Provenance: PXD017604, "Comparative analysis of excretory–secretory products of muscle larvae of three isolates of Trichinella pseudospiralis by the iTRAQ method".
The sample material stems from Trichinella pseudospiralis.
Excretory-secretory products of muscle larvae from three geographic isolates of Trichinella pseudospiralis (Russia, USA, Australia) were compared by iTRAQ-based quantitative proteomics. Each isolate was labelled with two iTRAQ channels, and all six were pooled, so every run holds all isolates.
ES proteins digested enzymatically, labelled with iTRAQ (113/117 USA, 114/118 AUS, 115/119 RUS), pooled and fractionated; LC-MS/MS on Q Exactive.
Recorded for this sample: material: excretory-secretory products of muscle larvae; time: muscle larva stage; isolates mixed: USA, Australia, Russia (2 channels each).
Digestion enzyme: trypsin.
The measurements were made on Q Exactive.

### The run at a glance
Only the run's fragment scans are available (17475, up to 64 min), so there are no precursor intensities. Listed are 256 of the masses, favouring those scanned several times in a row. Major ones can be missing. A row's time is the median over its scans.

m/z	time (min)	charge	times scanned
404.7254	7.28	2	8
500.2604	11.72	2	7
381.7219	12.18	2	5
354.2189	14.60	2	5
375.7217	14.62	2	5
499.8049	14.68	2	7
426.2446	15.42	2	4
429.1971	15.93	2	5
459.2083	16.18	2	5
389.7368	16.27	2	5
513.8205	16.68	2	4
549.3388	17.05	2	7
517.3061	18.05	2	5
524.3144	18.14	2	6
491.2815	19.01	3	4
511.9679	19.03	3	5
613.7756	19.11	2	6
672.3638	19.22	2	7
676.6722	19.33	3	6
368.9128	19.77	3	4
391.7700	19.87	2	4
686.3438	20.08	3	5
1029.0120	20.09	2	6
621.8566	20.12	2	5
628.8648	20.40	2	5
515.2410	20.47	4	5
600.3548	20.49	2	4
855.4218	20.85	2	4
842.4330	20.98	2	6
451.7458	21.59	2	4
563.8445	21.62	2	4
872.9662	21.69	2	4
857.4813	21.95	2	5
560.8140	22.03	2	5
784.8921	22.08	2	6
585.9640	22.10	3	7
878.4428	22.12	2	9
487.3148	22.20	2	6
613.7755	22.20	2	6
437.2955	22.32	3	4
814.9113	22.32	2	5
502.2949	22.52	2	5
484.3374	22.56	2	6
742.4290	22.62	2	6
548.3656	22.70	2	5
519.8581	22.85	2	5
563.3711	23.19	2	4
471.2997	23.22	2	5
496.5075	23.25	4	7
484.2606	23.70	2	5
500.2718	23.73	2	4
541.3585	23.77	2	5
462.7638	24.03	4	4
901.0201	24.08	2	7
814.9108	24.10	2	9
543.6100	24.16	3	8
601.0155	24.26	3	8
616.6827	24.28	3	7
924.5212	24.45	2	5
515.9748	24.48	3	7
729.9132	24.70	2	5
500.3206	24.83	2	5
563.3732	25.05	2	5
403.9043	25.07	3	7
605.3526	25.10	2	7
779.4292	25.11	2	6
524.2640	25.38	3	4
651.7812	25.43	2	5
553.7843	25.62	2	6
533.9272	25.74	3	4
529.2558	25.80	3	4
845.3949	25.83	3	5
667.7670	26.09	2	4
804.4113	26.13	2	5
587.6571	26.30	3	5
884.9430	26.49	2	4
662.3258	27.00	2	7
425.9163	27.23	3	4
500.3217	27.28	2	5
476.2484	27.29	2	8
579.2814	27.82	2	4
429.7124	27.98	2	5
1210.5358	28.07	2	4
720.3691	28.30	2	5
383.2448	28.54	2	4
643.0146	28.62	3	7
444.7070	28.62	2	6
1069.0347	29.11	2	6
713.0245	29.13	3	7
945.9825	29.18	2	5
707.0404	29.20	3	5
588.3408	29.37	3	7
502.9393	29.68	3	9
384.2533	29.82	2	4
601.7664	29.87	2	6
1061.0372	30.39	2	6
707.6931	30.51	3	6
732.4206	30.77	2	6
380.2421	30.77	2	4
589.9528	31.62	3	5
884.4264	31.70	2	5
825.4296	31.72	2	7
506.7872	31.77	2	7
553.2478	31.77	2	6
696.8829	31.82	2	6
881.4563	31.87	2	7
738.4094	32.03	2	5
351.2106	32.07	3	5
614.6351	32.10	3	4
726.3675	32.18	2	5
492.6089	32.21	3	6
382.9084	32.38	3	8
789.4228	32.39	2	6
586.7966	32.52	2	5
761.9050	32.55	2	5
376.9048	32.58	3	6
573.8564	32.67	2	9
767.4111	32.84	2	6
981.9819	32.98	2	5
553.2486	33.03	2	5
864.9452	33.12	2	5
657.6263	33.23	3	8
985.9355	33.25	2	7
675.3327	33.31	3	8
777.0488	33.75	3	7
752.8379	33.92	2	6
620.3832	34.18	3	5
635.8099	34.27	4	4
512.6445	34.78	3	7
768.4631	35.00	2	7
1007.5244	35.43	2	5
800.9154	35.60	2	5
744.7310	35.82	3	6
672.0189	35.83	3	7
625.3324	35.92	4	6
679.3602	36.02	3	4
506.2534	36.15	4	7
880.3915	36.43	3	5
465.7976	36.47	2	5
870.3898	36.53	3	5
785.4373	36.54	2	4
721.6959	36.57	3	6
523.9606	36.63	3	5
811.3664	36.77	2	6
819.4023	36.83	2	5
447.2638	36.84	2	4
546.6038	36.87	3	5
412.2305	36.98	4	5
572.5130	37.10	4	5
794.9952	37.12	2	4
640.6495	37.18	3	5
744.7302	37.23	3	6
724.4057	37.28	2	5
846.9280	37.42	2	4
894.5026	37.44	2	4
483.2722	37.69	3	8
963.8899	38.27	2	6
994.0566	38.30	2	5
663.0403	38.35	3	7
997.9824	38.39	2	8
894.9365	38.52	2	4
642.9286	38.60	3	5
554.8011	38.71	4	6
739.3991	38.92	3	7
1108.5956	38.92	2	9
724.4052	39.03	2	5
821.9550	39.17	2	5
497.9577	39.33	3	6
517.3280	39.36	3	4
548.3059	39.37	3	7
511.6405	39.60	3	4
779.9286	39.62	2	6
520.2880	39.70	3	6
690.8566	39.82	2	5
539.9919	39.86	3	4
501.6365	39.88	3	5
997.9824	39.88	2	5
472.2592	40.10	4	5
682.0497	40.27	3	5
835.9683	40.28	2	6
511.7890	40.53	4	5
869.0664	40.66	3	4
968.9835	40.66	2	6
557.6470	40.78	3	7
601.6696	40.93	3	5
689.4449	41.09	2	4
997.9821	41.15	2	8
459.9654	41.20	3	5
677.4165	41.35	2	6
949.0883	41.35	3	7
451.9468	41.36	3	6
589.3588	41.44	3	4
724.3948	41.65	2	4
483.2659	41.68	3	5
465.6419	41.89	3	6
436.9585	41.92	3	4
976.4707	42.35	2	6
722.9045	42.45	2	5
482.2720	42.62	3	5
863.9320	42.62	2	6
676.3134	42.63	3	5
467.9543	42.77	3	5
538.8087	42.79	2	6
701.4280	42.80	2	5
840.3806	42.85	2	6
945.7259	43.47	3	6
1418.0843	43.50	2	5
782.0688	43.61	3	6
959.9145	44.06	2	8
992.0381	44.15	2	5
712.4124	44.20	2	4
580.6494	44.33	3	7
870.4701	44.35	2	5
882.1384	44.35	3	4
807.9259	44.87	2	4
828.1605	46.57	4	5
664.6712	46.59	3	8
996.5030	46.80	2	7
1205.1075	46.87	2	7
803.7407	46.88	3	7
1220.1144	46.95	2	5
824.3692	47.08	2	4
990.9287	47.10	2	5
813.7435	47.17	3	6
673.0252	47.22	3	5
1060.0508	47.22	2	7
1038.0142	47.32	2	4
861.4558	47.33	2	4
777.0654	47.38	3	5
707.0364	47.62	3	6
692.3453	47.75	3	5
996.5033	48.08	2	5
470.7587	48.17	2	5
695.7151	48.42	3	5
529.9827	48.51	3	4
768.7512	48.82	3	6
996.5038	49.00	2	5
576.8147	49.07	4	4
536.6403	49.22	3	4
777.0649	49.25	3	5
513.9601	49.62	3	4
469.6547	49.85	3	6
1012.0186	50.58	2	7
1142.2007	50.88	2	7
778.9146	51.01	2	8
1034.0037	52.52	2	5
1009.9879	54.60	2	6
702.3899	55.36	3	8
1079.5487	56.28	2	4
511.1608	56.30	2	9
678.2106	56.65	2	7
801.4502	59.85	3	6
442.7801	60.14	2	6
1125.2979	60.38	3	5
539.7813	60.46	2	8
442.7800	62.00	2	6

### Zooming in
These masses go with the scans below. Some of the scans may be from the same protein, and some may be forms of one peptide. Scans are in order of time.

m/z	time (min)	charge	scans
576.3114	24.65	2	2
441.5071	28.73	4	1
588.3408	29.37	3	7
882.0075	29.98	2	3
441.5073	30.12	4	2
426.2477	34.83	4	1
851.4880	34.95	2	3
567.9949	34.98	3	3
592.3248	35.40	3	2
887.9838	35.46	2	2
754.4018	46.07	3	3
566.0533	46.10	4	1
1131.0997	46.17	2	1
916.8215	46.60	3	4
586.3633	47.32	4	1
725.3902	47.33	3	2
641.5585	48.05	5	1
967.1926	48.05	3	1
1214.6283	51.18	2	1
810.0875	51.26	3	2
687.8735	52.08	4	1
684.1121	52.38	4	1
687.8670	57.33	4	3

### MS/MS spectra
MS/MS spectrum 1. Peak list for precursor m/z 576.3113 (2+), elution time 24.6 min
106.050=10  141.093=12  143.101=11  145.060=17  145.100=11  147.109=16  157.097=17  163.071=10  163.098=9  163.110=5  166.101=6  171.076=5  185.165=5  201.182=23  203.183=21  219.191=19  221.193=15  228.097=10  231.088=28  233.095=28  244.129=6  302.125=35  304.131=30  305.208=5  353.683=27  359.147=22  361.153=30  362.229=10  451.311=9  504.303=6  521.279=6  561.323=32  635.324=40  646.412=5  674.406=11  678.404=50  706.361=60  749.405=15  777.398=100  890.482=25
Shortlist:
1. (itraq8)-SENAALVGS: 99%
Interpreted peaks: 106.050 is y(1) | 163.071 is y(2) | 521.279 is b(2) | 635.324 is b(3) | 706.361 is b(4) | 777.398 is b(5) | 890.482 is b(6) | 145.060 is y(2)-H2O | 244.129 is y(3)-H2O | 749.405 is a(5) | 305.208 is whole tag

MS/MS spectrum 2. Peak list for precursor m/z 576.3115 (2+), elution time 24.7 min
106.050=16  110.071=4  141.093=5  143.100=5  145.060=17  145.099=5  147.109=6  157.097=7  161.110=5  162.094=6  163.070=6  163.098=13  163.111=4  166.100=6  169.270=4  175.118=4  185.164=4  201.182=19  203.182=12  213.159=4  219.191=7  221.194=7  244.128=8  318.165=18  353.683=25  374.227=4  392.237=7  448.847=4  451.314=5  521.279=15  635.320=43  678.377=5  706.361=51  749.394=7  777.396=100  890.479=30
Same precursor as scan 1 and at about the same time. Shared peaks include scan 1's b(2), b(3), b(4), b(5), b(6), y(1) and y(2).
Shortlist:
1. (itraq8)-SENAALVGS: 99%
Interpreted peaks: 106.050 is y(1) | 163.070 is y(2) | 392.237 is b(1) | 521.279 is b(2) | 635.320 is b(3) | 706.361 is b(4) | 777.396 is b(5) | 890.479 is b(6) | 145.060 is y(2)-H2O | 244.128 is y(3)-H2O | 157.097 is int VG | 185.164 is int LV-CO | 213.159 is int LV

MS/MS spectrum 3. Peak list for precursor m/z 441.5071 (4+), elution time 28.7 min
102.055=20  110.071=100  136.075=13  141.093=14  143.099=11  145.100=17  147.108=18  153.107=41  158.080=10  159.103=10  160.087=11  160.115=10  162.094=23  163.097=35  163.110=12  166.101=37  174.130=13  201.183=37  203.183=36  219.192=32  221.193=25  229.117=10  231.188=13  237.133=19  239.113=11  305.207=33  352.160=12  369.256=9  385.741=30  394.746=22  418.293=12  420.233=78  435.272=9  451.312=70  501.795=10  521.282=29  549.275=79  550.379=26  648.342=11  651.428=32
Shortlist:
1. (itraq8)-DEVIDVHTVK(itraq8): 99%
Interpreted peaks: 451.312 is y(1) | 550.379 is y(2) | 651.428 is y(3) | 394.746 is y(4)++ | 501.795 is y(6)++ | 420.233 is b(1) | 549.275 is b(2) | 648.342 is b(3) | 385.741 is y(4)-H2O++ | 435.272 is y(5)-H2O++ | 521.282 is a(2) | 229.117 is int EV | 237.133 is int VH | 102.055 is E immonium | 110.071 is H immonium | 305.207 is whole tag

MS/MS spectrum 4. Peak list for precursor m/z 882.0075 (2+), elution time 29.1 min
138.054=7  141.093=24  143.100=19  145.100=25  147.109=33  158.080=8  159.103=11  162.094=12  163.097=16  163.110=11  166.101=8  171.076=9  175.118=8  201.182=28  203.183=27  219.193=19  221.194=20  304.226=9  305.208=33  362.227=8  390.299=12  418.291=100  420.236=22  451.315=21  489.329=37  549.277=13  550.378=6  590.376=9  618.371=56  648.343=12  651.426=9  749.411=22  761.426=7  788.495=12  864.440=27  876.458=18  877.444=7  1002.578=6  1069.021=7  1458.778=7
The same neutral mass as scan 3, in a different charge state and at about the same time. Shared peaks include that scan's b(1), b(2), b(3), y(1), y(2) and y(3).
Shortlist:
1. (itraq8)-DEVIDVHTVK(itraq8): 99%
Interpreted peaks: 451.315 is y(1) | 550.378 is y(2) | 651.426 is y(3) | 788.495 is y(4) | 1002.578 is y(6) | 420.236 is b(1) | 549.277 is b(2) | 648.343 is b(3) | 761.426 is b(4) | 876.458 is b(5) | 305.208 is whole tag

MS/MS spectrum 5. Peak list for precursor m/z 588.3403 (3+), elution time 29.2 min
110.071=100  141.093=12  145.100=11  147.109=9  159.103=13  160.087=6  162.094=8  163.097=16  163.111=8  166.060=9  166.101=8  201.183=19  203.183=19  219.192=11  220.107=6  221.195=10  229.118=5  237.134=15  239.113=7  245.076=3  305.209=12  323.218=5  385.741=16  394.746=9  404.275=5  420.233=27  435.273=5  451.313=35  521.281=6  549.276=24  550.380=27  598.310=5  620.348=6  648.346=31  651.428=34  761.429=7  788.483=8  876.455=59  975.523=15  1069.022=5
The same neutral mass as scan 3, at another charge and at about the same time. Recurring here: scan 3's b(1), b(2), b(3), y(1), y(2), y(3) and y(4)++.
Shortlist:
1. (itraq8)-DEVIDVHTVK(itraq8): 99%
Interpreted peaks: 451.313 is y(1) | 550.380 is y(2) | 651.428 is y(3) | 788.483 is y(4) | 394.746 is y(4)++ | 420.233 is b(1) | 549.276 is b(2) | 648.346 is b(3) | 761.429 is b(4) | 876.455 is b(5) | 975.523 is b(6) | 385.741 is y(4)-H2O++ | 435.273 is y(5)-H2O++ | 598.310 is b(8)-H2O++ | 521.281 is a(2) | 620.348 is a(3) | 229.118 is int EV | 237.134 is int VH | 239.113 is int HT | 110.071 is H immonium | 305.209 is whole tag

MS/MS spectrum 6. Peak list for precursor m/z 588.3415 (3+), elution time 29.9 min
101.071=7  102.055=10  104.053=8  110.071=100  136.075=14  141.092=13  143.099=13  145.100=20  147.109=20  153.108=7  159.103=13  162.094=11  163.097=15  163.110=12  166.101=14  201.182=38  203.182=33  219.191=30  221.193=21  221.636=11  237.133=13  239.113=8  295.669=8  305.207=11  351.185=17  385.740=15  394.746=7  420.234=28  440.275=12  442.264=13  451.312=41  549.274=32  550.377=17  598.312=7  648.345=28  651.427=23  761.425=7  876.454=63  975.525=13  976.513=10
The same neutral mass as scan 4, in a different charge state. The peaks in common include that scan's b(1), b(2), b(3), b(4), b(5), y(1), y(2) and y(3).
Shortlist:
1. (itraq8)-DEVIDVHTVK(itraq8): 99%
Interpreted peaks: 451.312 is y(1) | 550.377 is y(2) | 651.427 is y(3) | 394.746 is y(4)++ | 420.234 is b(1) | 549.274 is b(2) | 648.345 is b(3) | 761.425 is b(4) | 876.454 is b(5) | 975.525 is b(6) | 385.740 is y(4)-H2O++ | 598.312 is b(8)-H2O++ | 237.133 is int VH | 239.113 is int HT | 102.055 is E immonium | 110.071 is H immonium | 305.207 is whole tag

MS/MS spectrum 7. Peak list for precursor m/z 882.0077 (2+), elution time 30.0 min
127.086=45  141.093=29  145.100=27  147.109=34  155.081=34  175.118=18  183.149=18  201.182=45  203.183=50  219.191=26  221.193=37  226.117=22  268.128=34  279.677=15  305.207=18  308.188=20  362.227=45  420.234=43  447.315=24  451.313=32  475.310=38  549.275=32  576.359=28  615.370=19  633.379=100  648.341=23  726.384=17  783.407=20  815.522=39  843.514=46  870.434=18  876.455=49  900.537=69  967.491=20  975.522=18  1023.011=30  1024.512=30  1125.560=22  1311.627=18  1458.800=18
Same precursor as scan 4. Shared peaks include scan 4's b(1), b(2), b(3), b(5) and y(1).
Shortlist:
1. (itraq8)-DEVIDVHTVK(itraq8): 99%
Interpreted peaks: 451.313 is y(1) | 420.234 is b(1) | 549.275 is b(2) | 648.341 is b(3) | 876.455 is b(5) | 975.522 is b(6) | 305.207 is whole tag

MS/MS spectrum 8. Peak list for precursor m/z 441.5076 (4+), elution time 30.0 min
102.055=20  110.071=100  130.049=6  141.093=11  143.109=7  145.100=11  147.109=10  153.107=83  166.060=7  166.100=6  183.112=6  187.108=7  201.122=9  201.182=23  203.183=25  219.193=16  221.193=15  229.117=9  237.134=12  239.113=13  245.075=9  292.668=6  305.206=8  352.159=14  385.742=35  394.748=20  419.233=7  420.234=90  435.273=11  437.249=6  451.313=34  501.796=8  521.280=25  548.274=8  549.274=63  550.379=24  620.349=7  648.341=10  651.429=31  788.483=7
The same neutral mass as scan 7, in a different charge state and at about the same time. The peaks in common include that scan's b(1), b(2), b(3) and y(1).
Shortlist:
1. (itraq8)-DEVIDVHTVK(itraq8): 99%
Interpreted peaks: 451.313 is y(1) | 550.379 is y(2) | 651.429 is y(3) | 788.483 is y(4) | 394.748 is y(4)++ | 501.796 is y(6)++ | 420.234 is b(1) | 549.274 is b(2) | 648.341 is b(3) | 385.742 is y(4)-H2O++ | 435.273 is y(5)-H2O++ | 521.280 is a(2) | 620.349 is a(3) | 437.249 is precursor-NH3++++ | 183.112 is int TV-H2O | 201.122 is int TV | 229.117 is int EV | 239.113 is int HT | 352.159 is int DVH | 102.055 is E immonium | 110.071 is H immonium | 305.206 is whole tag

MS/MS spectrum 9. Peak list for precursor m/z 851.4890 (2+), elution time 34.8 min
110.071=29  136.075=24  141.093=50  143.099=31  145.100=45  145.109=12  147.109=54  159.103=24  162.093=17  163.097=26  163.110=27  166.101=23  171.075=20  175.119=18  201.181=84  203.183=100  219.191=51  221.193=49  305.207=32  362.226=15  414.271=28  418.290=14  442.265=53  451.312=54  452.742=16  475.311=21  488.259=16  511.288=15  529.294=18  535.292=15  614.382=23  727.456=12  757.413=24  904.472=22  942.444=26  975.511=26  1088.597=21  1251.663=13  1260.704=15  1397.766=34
Shortlist:
1. (itraq8)-HSVEFALYK(itraq8): 99%
Interpreted peaks: 451.312 is y(1) | 614.382 is y(2) | 727.456 is y(3) | 1260.704 is y(8) | 442.265 is b(1) | 529.294 is b(2) | 757.413 is b(4) | 904.472 is b(5) | 452.742 is b(5)++ | 975.511 is b(6) | 488.259 is b(6)++ | 1088.597 is b(7) | 1251.663 is b(8) | 511.288 is b(2)-H2O | 414.271 is a(1) | 110.071 is H immonium | 136.075 is Y immonium | 305.207 is whole tag

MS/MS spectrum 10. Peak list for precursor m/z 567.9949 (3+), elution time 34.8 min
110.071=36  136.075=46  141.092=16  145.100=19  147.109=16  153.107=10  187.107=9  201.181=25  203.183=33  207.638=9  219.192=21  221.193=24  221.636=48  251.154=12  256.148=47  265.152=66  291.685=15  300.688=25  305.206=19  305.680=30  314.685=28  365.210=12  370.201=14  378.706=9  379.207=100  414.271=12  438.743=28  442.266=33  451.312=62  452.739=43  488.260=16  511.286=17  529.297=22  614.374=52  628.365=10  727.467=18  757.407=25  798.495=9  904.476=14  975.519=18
The same neutral mass as scan 9, at another charge and at about the same time. Recurring here: scan 9's b(4), b(5), b(5)++, b(6), b(6)++, y(1), y(2) and y(3).
Shortlist:
1. (itraq8)-HSVEFALYK(itraq8): 99%
Interpreted peaks: 451.312 is y(1) | 614.374 is y(2) | 727.467 is y(3) | 798.495 is y(4) | 442.266 is b(1) | 221.636 is b(1)++ | 529.297 is b(2) | 265.152 is b(2)++ | 628.365 is b(3) | 314.685 is b(3)++ | 757.407 is b(4) | 379.207 is b(4)++ | 904.476 is b(5) | 452.739 is b(5)++ | 975.519 is b(6) | 488.260 is b(6)++ | 511.286 is b(2)-H2O | 256.148 is b(2)-H2O++ | 305.680 is b(3)-H2O++ | 370.201 is b(4)-H2O++ | 414.271 is a(1) | 187.107 is int SV | 110.071 is H immonium | 136.075 is Y immonium

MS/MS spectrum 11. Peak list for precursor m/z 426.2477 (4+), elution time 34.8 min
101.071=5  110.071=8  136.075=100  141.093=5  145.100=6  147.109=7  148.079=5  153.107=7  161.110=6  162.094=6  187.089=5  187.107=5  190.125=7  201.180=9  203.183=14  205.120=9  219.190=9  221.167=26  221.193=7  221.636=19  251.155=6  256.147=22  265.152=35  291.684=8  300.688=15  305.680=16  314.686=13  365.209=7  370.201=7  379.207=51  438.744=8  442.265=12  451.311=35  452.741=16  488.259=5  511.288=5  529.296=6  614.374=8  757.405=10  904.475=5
The same neutral mass as scan 10, at another charge and at about the same time. Recurring here: scan 10's b(3)++, b(4), b(4)++, b(5), b(5)++, b(6)++, y(1) and y(2).
Shortlist:
1. (itraq8)-HSVEFALYK(itraq8): 99%
Interpreted peaks: 451.311 is y(1) | 614.374 is y(2) | 442.265 is b(1) | 221.636 is b(1)++ | 529.296 is b(2) | 265.152 is b(2)++ | 314.686 is b(3)++ | 757.405 is b(4) | 379.207 is b(4)++ | 904.475 is b(5) | 452.741 is b(5)++ | 488.259 is b(6)++ | 511.288 is b(2)-H2O | 256.147 is b(2)-H2O++ | 305.680 is b(3)-H2O++ | 370.201 is b(4)-H2O++ | 187.107 is int SV | 110.071 is H immonium | 136.075 is Y immonium

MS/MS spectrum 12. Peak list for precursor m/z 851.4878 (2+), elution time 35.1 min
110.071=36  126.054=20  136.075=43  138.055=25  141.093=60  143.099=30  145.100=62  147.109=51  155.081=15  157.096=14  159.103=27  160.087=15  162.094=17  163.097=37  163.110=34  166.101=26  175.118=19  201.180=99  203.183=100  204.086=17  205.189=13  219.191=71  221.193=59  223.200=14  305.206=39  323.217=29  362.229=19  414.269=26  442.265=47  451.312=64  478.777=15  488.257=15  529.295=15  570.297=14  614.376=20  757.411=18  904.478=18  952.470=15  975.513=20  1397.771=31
The same neutral mass as scan 11, in a different charge state and at about the same time. Shared peaks include that scan's b(1), b(2), b(4), b(5), b(6)++, y(1) and y(2).
Shortlist:
1. (itraq8)-HSVEFALYK(itraq8): 99%
Interpreted peaks: 451.312 is y(1) | 614.376 is y(2) | 442.265 is b(1) | 529.295 is b(2) | 757.411 is b(4) | 904.478 is b(5) | 975.513 is b(6) | 488.257 is b(6)++ | 414.269 is a(1) | 110.071 is H immonium | 136.075 is Y immonium

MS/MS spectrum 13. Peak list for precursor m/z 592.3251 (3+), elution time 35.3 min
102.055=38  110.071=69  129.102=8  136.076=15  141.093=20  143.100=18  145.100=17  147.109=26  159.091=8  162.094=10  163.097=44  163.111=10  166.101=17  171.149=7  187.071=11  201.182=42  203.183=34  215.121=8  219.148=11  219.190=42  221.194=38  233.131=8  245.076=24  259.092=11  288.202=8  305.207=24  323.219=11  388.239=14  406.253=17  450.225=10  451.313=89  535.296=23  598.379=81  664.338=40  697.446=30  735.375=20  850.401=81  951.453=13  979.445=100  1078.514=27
Shortlist:
1. (itraq8)-TEEADEVVFK(itraq8): 99%
Interpreted peaks: 451.313 is y(1) | 598.379 is y(2) | 697.446 is y(3) | 406.253 is b(1) | 535.296 is b(2) | 664.338 is b(3) | 735.375 is b(4) | 850.401 is b(5) | 979.445 is b(6) | 1078.514 is b(7) | 951.453 is a(6) | 187.071 is int AD | 245.076 is int DE | 259.092 is int EE | 102.055 is E immonium | 305.207 is whole tag

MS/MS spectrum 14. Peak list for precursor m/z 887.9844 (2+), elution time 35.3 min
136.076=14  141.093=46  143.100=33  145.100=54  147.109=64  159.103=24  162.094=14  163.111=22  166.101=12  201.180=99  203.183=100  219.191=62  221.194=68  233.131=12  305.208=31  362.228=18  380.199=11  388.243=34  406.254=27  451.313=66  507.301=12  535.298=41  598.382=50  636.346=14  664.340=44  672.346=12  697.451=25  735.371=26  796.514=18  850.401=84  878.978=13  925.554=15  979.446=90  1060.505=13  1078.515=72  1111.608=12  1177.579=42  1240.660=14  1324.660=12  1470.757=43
The same neutral mass as scan 13, at another charge and at about the same time. Recurring here: that scan's b(3), b(4), b(5), b(6), b(7), y(1), y(2) and y(3).
Shortlist:
1. (itraq8)-TEEADEVVFK(itraq8): 99%
Interpreted peaks: 451.313 is y(1) | 598.382 is y(2) | 697.451 is y(3) | 796.514 is y(4) | 925.554 is y(5) | 1111.608 is y(7) | 1240.660 is y(8) | 406.254 is b(1) | 535.298 is b(2) | 664.340 is b(3) | 735.371 is b(4) | 850.401 is b(5) | 979.446 is b(6) | 1078.515 is b(7) | 1177.579 is b(8) | 1324.660 is b(9) | 1060.505 is b(7)-H2O | 507.301 is a(2) | 636.346 is a(3) | 878.978 is precursor-H2O++ | 305.208 is whole tag

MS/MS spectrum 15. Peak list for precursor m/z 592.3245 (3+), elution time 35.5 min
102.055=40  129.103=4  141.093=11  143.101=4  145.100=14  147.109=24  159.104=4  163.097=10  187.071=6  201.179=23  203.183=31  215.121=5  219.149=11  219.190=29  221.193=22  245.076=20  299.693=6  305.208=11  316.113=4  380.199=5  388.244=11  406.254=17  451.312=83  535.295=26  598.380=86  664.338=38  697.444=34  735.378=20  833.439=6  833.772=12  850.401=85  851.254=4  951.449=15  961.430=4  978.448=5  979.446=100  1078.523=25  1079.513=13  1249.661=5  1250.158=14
The same precursor as scan 13 and at about the same time. Shared peaks include scan 13's b(3), b(4), b(5), b(6), b(7), y(1), y(2) and y(3).
Shortlist:
1. (itraq8)-TEEADEVVFK(itraq8): 99%
Interpreted peaks: 451.312 is y(1) | 598.380 is y(2) | 299.693 is y(2)++ | 697.444 is y(3) | 406.254 is b(1) | 535.295 is b(2) | 664.338 is b(3) | 735.378 is b(4) | 850.401 is b(5) | 979.446 is b(6) | 1078.523 is b(7) | 961.430 is b(6)-H2O | 951.449 is a(6) | 187.071 is int AD | 245.076 is int DE | 316.113 is int EAD | 102.055 is E immonium | 305.208 is whole tag

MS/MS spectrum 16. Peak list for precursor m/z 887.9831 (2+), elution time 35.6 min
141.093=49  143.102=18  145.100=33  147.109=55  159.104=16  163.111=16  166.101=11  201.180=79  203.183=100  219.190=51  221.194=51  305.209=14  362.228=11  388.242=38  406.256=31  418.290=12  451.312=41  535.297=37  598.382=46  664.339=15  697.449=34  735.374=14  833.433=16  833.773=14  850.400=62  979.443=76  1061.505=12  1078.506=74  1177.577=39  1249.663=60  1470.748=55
The same neutral mass as scan 15, at another charge and at about the same time. Shared peaks include scan 15's b(3), b(4), b(5), b(6), b(7), y(1), y(2) and y(3).
Shortlist:
1. (itraq8)-TEEADEVVFK(itraq8): 99%
Interpreted peaks: 451.312 is y(1) | 598.382 is y(2) | 697.449 is y(3) | 406.256 is b(1) | 535.297 is b(2) | 664.339 is b(3) | 735.374 is b(4) | 850.400 is b(5) | 979.443 is b(6) | 1078.506 is b(7) | 1177.577 is b(8) | 305.209 is whole tag

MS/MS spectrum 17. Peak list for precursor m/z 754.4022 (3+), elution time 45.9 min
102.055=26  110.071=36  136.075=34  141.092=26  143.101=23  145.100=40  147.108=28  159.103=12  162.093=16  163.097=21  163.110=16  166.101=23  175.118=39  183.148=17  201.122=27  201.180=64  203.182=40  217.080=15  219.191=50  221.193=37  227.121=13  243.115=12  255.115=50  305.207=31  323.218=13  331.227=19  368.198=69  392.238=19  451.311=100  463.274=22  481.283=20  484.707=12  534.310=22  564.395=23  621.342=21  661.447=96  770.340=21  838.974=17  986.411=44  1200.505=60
Shortlist:
1. (itraq8)-SAASC(mmts)SEVDISSLPLK(itraq8): 99%
Interpreted peaks: 451.311 is y(1) | 564.395 is y(2) | 661.447 is y(3) | 331.227 is y(3)++ | 392.238 is b(1) | 463.274 is b(2) | 534.310 is b(3) | 621.342 is b(4) | 770.340 is b(5) | 986.411 is b(7) | 1200.505 is b(9) | 102.055 is E immonium | 305.207 is whole tag

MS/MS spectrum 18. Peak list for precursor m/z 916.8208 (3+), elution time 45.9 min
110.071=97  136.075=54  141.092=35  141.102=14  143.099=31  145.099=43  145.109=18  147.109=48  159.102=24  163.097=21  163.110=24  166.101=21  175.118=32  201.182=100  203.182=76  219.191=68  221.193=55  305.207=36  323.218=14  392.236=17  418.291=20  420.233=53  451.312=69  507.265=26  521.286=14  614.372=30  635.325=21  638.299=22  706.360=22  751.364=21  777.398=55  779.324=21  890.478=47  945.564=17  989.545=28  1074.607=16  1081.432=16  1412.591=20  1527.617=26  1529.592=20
Compared with scan 2, the neutral mass is about 1596.83 Da heavier. The peaks in common include that scan's b(1), b(2), b(3), b(4), b(5) and b(6).
Shortlist:
1. (itraq8)-SENAALVGSAM(ox)HSVEFALYK(itraq8): 98%
Interpreted peaks: 451.312 is y(1) | 614.372 is y(2) | 945.564 is y(5) | 1074.607 is y(6) | 392.236 is b(1) | 521.286 is b(2) | 635.325 is b(3) | 706.360 is b(4) | 777.398 is b(5) | 890.478 is b(6) | 989.545 is b(7) | 110.071 is H immonium | 136.075 is Y immonium | 305.207 is whole tag

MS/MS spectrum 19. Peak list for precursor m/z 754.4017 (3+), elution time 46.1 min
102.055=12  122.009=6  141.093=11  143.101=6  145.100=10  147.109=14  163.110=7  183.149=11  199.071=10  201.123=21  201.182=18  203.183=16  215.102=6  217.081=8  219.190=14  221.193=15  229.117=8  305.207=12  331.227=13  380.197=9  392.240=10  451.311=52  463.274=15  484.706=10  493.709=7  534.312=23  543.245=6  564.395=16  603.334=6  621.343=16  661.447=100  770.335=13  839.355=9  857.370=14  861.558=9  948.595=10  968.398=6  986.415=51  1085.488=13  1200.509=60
Same precursor as scan 17 and at about the same time. Recurring here: that scan's b(4), b(5), b(7), b(9), y(1), y(2), y(3) and y(3)++.
Shortlist:
1. (itraq8)-SAASC(mmts)SEVDISSLPLK(itraq8): 99%
Interpreted peaks: 451.311 is y(1) | 564.395 is y(2) | 661.447 is y(3) | 331.227 is y(3)++ | 861.558 is y(5) | 948.595 is y(6) | 392.240 is b(1) | 463.274 is b(2) | 534.312 is b(3) | 621.343 is b(4) | 770.335 is b(5) | 857.370 is b(6) | 986.415 is b(7) | 1085.488 is b(8) | 1200.509 is b(9) | 603.334 is b(4)-H2O | 839.355 is b(6)-H2O | 968.398 is b(7)-H2O | 201.123 is int IS | 215.102 is int VD | 217.081 is int SE | 229.117 is int EV | 102.055 is E immonium | 305.207 is whole tag

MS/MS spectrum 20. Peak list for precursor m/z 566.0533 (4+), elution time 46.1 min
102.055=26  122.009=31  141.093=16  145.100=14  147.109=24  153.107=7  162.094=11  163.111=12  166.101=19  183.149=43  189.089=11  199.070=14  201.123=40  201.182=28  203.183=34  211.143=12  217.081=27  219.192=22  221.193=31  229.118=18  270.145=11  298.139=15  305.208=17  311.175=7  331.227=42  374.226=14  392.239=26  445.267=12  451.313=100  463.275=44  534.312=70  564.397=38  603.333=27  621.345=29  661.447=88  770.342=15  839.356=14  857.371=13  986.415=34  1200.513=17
Same neutral mass as scan 17, in a different charge state and at about the same time. Shared peaks include that scan's b(4), b(5), b(7), b(9), y(1), y(2), y(3) and y(3)++.
Shortlist:
1. (itraq8)-SAASC(mmts)SEVDISSLPLK(itraq8): 99%
Interpreted peaks: 451.313 is y(1) | 564.397 is y(2) | 661.447 is y(3) | 331.227 is y(3)++ | 392.239 is b(1) | 463.275 is b(2) | 534.312 is b(3) | 621.345 is b(4) | 770.342 is b(5) | 857.371 is b(6) | 986.415 is b(7) | 1200.513 is b(9) | 445.267 is b(2)-H2O | 603.333 is b(4)-H2O | 839.356 is b(6)-H2O | 183.149 is int LP-CO | 199.070 is int SE-H2O | 201.123 is int IS | 211.143 is int LP | 217.081 is int SE | 229.118 is int EV | 102.055 is E immonium | 305.208 is whole tag

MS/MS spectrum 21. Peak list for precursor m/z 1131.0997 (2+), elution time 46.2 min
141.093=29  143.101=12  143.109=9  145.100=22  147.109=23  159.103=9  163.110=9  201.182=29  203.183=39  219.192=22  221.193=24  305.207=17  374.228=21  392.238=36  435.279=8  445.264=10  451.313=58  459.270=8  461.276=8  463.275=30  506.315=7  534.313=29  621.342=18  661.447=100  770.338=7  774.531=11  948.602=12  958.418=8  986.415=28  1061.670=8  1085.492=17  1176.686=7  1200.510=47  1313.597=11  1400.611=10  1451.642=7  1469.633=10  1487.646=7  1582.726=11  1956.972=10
The same neutral mass as scan 17, in a different charge state and at about the same time. The peaks in common include that scan's b(2), b(3), b(4), b(5), b(7), b(9), y(1) and y(3).
Shortlist:
1. (itraq8)-SAASC(mmts)SEVDISSLPLK(itraq8): 99%
Interpreted peaks: 451.313 is y(1) | 661.447 is y(3) | 774.531 is y(4) | 948.602 is y(6) | 1061.670 is y(7) | 1176.686 is y(8) | 392.238 is b(1) | 463.275 is b(2) | 534.313 is b(3) | 621.342 is b(4) | 770.338 is b(5) | 986.415 is b(7) | 1085.492 is b(8) | 1200.510 is b(9) | 1313.597 is b(10) | 1400.611 is b(11) | 1487.646 is b(12) | 445.264 is b(2)-H2O | 1469.633 is b(12)-H2O | 1582.726 is b(13)-H2O | 435.279 is a(2) | 506.315 is a(3) | 958.418 is a(7) | 305.207 is whole tag

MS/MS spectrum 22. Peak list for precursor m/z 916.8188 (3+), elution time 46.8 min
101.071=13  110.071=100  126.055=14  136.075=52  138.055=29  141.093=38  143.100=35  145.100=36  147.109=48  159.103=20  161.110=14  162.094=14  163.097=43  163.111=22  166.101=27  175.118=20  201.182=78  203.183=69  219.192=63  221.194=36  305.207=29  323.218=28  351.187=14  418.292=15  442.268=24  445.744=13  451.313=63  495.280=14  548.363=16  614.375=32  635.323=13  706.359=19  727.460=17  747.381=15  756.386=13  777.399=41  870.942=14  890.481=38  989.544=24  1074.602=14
Same precursor as scan 18. The peaks in common include that scan's b(3), b(4), b(5), b(6), b(7), y(1), y(2) and y(6).
Shortlist:
1. (itraq8)-SENAALVGSAM(ox)HSVEFALYK(itraq8): 90%
Interpreted peaks: 451.313 is y(1) | 614.375 is y(2) | 727.460 is y(3) | 1074.602 is y(6) | 635.323 is b(3) | 706.359 is b(4) | 777.399 is b(5) | 890.481 is b(6) | 989.544 is b(7) | 110.071 is H immonium | 136.075 is Y immonium | 305.207 is whole tag

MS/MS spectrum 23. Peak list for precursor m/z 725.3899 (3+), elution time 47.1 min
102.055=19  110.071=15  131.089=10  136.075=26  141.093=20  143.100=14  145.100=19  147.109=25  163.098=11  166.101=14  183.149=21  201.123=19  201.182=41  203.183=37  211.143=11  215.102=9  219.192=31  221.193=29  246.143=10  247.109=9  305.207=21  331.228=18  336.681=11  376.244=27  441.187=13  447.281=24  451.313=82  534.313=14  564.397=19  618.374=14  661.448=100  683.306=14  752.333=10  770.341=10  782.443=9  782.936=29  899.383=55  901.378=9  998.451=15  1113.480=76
Relative to scan 19, this peptide measures about 87.04 Da lighter. Recurring here: that scan's y(1), y(2), y(3) and y(3)++. Moved by the same mass: that scan's b(2) to 376.244 (b(1) here), b(3) to 447.281 (b(2) here), b(4) to 534.313 (b(3) here), b(5) to 683.306 (b(4) here), b(6) to 770.341 (b(5) here).
Shortlist:
1. (itraq8)-AASC(mmts)SEVDISSLPLK(itraq8): 99%
Interpreted peaks: 451.313 is y(1) | 564.397 is y(2) | 661.448 is y(3) | 331.228 is y(3)++ | 376.244 is b(1) | 447.281 is b(2) | 534.313 is b(3) | 683.306 is b(4) | 770.341 is b(5) | 899.383 is b(6) | 998.451 is b(7) | 1113.480 is b(8) | 752.333 is b(5)-H2O | 183.149 is int LP-CO | 201.123 is int IS | 211.143 is int LP | 215.102 is int VD | 102.055 is E immonium | 305.207 is whole tag

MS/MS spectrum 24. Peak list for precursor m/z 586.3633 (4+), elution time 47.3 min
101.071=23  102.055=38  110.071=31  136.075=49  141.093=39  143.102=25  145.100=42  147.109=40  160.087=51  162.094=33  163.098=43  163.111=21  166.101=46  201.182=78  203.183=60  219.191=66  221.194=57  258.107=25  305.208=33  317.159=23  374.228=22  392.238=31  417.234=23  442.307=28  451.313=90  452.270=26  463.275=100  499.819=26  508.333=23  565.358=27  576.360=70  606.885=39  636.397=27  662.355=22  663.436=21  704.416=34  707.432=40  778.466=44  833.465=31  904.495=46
Shortlist:
1. (itraq8)-SAIQEALITLDK(itraq8)K(itraq8): 99%
Interpreted peaks: 451.313 is y(1) | 442.307 is y(2)++ | 499.819 is y(3)++ | 606.885 is y(5)++ | 392.238 is b(1) | 463.275 is b(2) | 576.360 is b(3) | 704.416 is b(4) | 833.465 is b(5) | 904.495 is b(6) | 101.071 is Q immonium | 102.055 is E immonium | 305.208 is whole tag

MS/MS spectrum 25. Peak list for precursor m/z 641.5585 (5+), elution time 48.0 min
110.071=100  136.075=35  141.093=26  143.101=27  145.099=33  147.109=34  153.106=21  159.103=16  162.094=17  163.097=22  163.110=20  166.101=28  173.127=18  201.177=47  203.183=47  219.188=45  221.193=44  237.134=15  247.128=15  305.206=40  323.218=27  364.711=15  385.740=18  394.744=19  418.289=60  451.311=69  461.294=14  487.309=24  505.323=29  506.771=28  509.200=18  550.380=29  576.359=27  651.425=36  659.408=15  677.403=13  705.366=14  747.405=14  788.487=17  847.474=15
Against scan 6, this peptide measures about 1440.75 Da heavier. The peaks in common include scan 6's y(1), y(2), y(3) and y(4)++.
Shortlist:
1. (itraq8)-ISATSTVC(mmts)SLK(itraq8)DEVIDVHTVK(itraq8): 90%
Interpreted peaks: 451.311 is y(1) | 550.380 is y(2) | 651.425 is y(3) | 788.487 is y(4) | 394.744 is y(4)++ | 747.405 is y(14)+++ | 418.289 is b(1) | 505.323 is b(2) | 576.359 is b(3) | 677.403 is b(4) | 385.740 is y(4)-H2O++ | 487.309 is b(2)-H2O | 847.474 is b(6)-H2O | 110.071 is H immonium | 305.206 is whole tag

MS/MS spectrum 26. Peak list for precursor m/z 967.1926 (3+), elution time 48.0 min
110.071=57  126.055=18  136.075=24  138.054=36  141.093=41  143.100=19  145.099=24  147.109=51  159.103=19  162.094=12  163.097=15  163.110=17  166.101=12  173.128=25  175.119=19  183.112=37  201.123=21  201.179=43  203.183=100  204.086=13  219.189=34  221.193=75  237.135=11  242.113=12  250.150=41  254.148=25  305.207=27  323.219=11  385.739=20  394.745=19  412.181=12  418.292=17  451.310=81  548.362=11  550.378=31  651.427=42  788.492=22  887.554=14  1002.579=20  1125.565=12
Relative to scan 25, this peptide measures about 304.20 Da lighter. The peaks in common include scan 25's y(1), y(2), y(3), y(4) and y(4)++. Moved by the same mass: that scan's b(2) to 201.123.
Shortlist:
1. ISATSTVC(mmts)SLK(itraq8)DEVIDVHTVK(itraq8): 90%
Interpreted peaks: 451.310 is y(1) | 550.378 is y(2) | 651.427 is y(3) | 788.492 is y(4) | 394.745 is y(4)++ | 887.554 is y(5) | 1002.579 is y(6) | 201.123 is b(2) | 385.739 is y(4)-H2O++ | 183.112 is b(2)-H2O | 254.148 is b(3)-H2O | 173.128 is a(2) | 110.071 is H immonium | 305.207 is whole tag

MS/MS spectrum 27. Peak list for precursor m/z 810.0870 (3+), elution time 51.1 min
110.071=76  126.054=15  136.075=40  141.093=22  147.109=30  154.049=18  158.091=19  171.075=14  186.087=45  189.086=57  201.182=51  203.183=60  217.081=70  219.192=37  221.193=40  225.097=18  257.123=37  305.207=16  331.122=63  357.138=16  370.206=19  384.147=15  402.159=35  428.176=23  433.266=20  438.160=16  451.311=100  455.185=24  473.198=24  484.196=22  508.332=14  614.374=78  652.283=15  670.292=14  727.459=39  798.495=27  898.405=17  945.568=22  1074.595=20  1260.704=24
Compared with scan 22, this peptide measures about 320.20 Da lighter. The peaks in common include that scan's y(1), y(2), y(3) and y(6).
Shortlist:
1. SENAALVGSAMHSVEFALYK(itraq8): 99%
Interpreted peaks: 451.311 is y(1) | 614.374 is y(2) | 727.459 is y(3) | 798.495 is y(4) | 945.568 is y(5) | 1074.595 is y(6) | 1260.704 is y(8) | 217.081 is b(2) | 331.122 is b(3) | 402.159 is b(4) | 473.198 is b(5) | 384.147 is b(4)-H2O | 455.185 is b(5)-H2O | 189.086 is a(2) | 158.091 is int NA-CO | 186.087 is int NA | 225.097 is int HS | 257.123 is int NAA | 370.206 is int NAAL | 110.071 is H immonium | 136.075 is Y immonium

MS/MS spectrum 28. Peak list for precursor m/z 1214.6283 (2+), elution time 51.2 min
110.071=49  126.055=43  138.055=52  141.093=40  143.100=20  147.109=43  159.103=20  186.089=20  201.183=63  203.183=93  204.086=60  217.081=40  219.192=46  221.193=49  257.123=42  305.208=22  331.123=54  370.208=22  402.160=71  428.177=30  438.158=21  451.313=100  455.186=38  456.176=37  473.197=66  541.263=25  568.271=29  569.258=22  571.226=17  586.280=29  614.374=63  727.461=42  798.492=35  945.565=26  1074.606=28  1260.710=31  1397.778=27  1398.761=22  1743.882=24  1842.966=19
The same neutral mass as scan 27, at another charge and at about the same time. Recurring here: that scan's b(5), y(1), y(2), y(3), y(4), y(5), y(6) and y(8).
Shortlist:
1. SENAALVGSAMHSVEFALYK(itraq8): 99%
Interpreted peaks: 451.313 is y(1) | 614.374 is y(2) | 727.461 is y(3) | 798.492 is y(4) | 945.565 is y(5) | 1074.606 is y(6) | 1260.710 is y(8) | 1397.778 is y(9) | 1743.882 is y(13) | 1842.966 is y(14) | 217.081 is b(2) | 331.123 is b(3) | 402.160 is b(4) | 473.197 is b(5) | 586.280 is b(6) | 455.186 is b(5)-H2O | 456.176 is b(5)-NH3 | 568.271 is b(6)-H2O | 569.258 is b(6)-NH3 | 257.123 is int NAA | 370.208 is int NAAL | 110.071 is H immonium | 305.208 is whole tag

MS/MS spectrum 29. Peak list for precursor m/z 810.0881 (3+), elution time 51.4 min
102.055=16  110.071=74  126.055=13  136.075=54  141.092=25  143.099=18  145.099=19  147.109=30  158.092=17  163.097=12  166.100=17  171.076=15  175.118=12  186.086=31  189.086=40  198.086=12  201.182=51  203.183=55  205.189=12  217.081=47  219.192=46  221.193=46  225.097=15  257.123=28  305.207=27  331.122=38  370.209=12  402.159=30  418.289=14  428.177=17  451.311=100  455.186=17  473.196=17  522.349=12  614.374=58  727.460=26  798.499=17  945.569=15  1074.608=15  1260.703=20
Same neutral mass as scan 28, in a different charge state and at about the same time. Shared peaks include that scan's b(5), y(1), y(2), y(3), y(4), y(5), y(6) and y(8).
Shortlist:
1. SENAALVGSAMHSVEFALYK(itraq8): 99%
Interpreted peaks: 451.311 is y(1) | 614.374 is y(2) | 727.460 is y(3) | 798.499 is y(4) | 945.569 is y(5) | 1074.608 is y(6) | 1260.703 is y(8) | 217.081 is b(2) | 331.122 is b(3) | 402.159 is b(4) | 473.196 is b(5) | 455.186 is b(5)-H2O | 189.086 is a(2) | 158.092 is int NA-CO | 186.086 is int NA | 225.097 is int HS | 257.123 is int NAA | 370.209 is int NAAL | 102.055 is E immonium | 110.071 is H immonium | 136.075 is Y immonium

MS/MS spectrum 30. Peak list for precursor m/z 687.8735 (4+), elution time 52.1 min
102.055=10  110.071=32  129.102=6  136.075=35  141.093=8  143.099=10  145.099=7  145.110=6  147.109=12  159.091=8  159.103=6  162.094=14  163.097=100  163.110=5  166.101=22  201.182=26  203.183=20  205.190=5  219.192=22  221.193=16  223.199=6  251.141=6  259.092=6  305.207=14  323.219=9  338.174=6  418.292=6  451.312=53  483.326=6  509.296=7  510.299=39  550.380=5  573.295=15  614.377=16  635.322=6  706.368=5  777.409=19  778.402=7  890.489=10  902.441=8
The same neutral mass as scan 18, in a different charge state, but 6 min later. Shared peaks include scan 18's b(3), b(4), b(5), b(6), y(1) and y(2).
Shortlist:
1. (itraq8)-SENAALVGSAM(ox)HSVEFALYK(itraq8): 90%
Interpreted peaks: 451.312 is y(1) | 614.377 is y(2) | 635.322 is b(3) | 706.368 is b(4) | 777.409 is b(5) | 890.489 is b(6) | 902.441 is b(15)++ | 102.055 is E immonium | 110.071 is H immonium | 136.075 is Y immonium

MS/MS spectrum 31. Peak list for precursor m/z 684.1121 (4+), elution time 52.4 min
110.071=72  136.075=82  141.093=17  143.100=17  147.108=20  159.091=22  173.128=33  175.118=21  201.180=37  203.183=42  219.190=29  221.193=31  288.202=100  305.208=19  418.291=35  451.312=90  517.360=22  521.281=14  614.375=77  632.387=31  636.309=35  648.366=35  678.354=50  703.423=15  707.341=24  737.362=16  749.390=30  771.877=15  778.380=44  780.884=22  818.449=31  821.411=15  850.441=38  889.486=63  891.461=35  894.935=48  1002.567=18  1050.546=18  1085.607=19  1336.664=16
Compared with scan 29, this peptide measures about 305.18 Da heavier. Recurring here: scan 29's y(1) and y(2). Moved by the same mass: scan 29's b(3) to 636.309, b(4) to 707.341, b(5) to 778.380.
Shortlist:
1. (itraq8)-SEN(deam)AALVGSAMHSVEFALYK(itraq8): 99%
Interpreted peaks: 451.312 is y(1) | 614.375 is y(2) | 521.281 is b(2) | 636.309 is b(3) | 707.341 is b(4) | 778.380 is b(5) | 891.461 is b(6) | 1336.664 is b(11) | 737.362 is b(12)++ | 780.884 is b(13)++ | 894.935 is b(15)++ | 771.877 is b(13)-H2O++ | 821.411 is b(14)-H2O++ | 110.071 is H immonium | 136.075 is Y immonium | 305.208 is whole tag

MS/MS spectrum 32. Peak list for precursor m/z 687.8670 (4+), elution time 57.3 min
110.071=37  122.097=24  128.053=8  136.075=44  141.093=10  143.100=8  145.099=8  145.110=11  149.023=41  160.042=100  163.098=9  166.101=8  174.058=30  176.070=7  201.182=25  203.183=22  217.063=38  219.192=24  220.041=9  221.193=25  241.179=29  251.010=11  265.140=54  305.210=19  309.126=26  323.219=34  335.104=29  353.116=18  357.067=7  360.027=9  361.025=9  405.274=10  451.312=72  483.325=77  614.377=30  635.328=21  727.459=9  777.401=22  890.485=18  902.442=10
The same neutral mass as scan 18, in a different charge state, but 11 min later. Shared peaks include scan 18's b(3), b(5), b(6), y(1) and y(2).
Shortlist:
1. (itraq8)-SENAALVGSAM(ox)HSVEFALYK(itraq8): 90%
Interpreted peaks: 451.312 is y(1) | 614.377 is y(2) | 727.459 is y(3) | 635.328 is b(3) | 777.401 is b(5) | 890.485 is b(6) | 902.442 is b(15)++ | 110.071 is H immonium | 136.075 is Y immonium | 305.210 is whole tag

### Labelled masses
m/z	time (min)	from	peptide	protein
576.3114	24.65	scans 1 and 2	(itraq8)-SENAALVGS	Uncharacterized protein (A0A0V0XJ19)
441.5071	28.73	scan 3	(itraq8)-DEVIDVHTVK(itraq8)	Uncharacterized protein (A0A0V0XJ19)
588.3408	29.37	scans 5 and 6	(itraq8)-DEVIDVHTVK(itraq8)	Uncharacterized protein (A0A0V0XJ19)
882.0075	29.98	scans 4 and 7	(itraq8)-DEVIDVHTVK(itraq8)	Uncharacterized protein (A0A0V0XJ19)
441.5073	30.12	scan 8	(itraq8)-DEVIDVHTVK(itraq8)	Uncharacterized protein (A0A0V0XJ19)
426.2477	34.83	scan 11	(itraq8)-HSVEFALYK(itraq8)	Uncharacterized protein (A0A0V0XJ19)
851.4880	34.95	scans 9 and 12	(itraq8)-HSVEFALYK(itraq8)	Uncharacterized protein (A0A0V0XJ19)
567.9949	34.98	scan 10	(itraq8)-HSVEFALYK(itraq8)	Uncharacterized protein (A0A0V0XJ19)
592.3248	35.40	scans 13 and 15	(itraq8)-TEEADEVVFK(itraq8)	Uncharacterized protein (A0A0V0XJ19)
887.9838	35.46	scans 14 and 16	(itraq8)-TEEADEVVFK(itraq8)	Uncharacterized protein (A0A0V0XJ19)
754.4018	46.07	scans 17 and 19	(itraq8)-SAASC(mmts)SEVDISSLPLK(itraq8)	Uncharacterized protein (A0A0V0XJ19)
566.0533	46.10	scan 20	(itraq8)-SAASC(mmts)SEVDISSLPLK(itraq8)	Uncharacterized protein (A0A0V0XJ19)
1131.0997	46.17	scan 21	(itraq8)-SAASC(mmts)SEVDISSLPLK(itraq8)	Uncharacterized protein (A0A0V0XJ19)
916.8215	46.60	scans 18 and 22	(itraq8)-SENAALVGSAM(ox)HSVEFALYK(itraq8)	Uncharacterized protein (A0A0V0XJ19)
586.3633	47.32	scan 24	(itraq8)-SAIQEALITLDK(itraq8)K(itraq8)	Uncharacterized protein (A0A0V0XJ19)
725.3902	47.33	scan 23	(itraq8)-AASC(mmts)SEVDISSLPLK(itraq8)	Uncharacterized protein (A0A0V0XJ19)
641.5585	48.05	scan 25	(itraq8)-ISATSTVC(mmts)SLK(itraq8)DEVIDVHTVK(itraq8)	a variant or close relative of Uncharacterized protein (A0A0V0XJ19)
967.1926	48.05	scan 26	ISATSTVC(mmts)SLK(itraq8)DEVIDVHTVK(itraq8)	a variant or close relative of Uncharacterized protein (A0A0V0XJ19)
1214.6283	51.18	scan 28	SENAALVGSAMHSVEFALYK(itraq8)	Uncharacterized protein (A0A0V0XJ19)
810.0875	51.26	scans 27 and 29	SENAALVGSAMHSVEFALYK(itraq8)	Uncharacterized protein (A0A0V0XJ19)
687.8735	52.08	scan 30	(itraq8)-SENAALVGSAM(ox)HSVEFALYK(itraq8)	Uncharacterized protein (A0A0V0XJ19)
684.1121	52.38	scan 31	(itraq8)-SEN(deam)AALVGSAMHSVEFALYK(itraq8)	Uncharacterized protein (A0A0V0XJ19)
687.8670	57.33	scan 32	(itraq8)-SENAALVGSAM(ox)HSVEFALYK(itraq8)	Uncharacterized protein (A0A0V0XJ19)

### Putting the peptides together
- Scans 1, 2, 3, 4, 5, 6, 7, 8, 9, 10, 11, 12, 13, 14, 15, 16, 17, 18, 19, 20, 21, 22, 23, 24, 25, 26, 27, 28, 29, 30, 31 and 32: 9 peptides of Uncharacterized protein (T4E_4996, A0A0V0XJ19) or of its close relatives.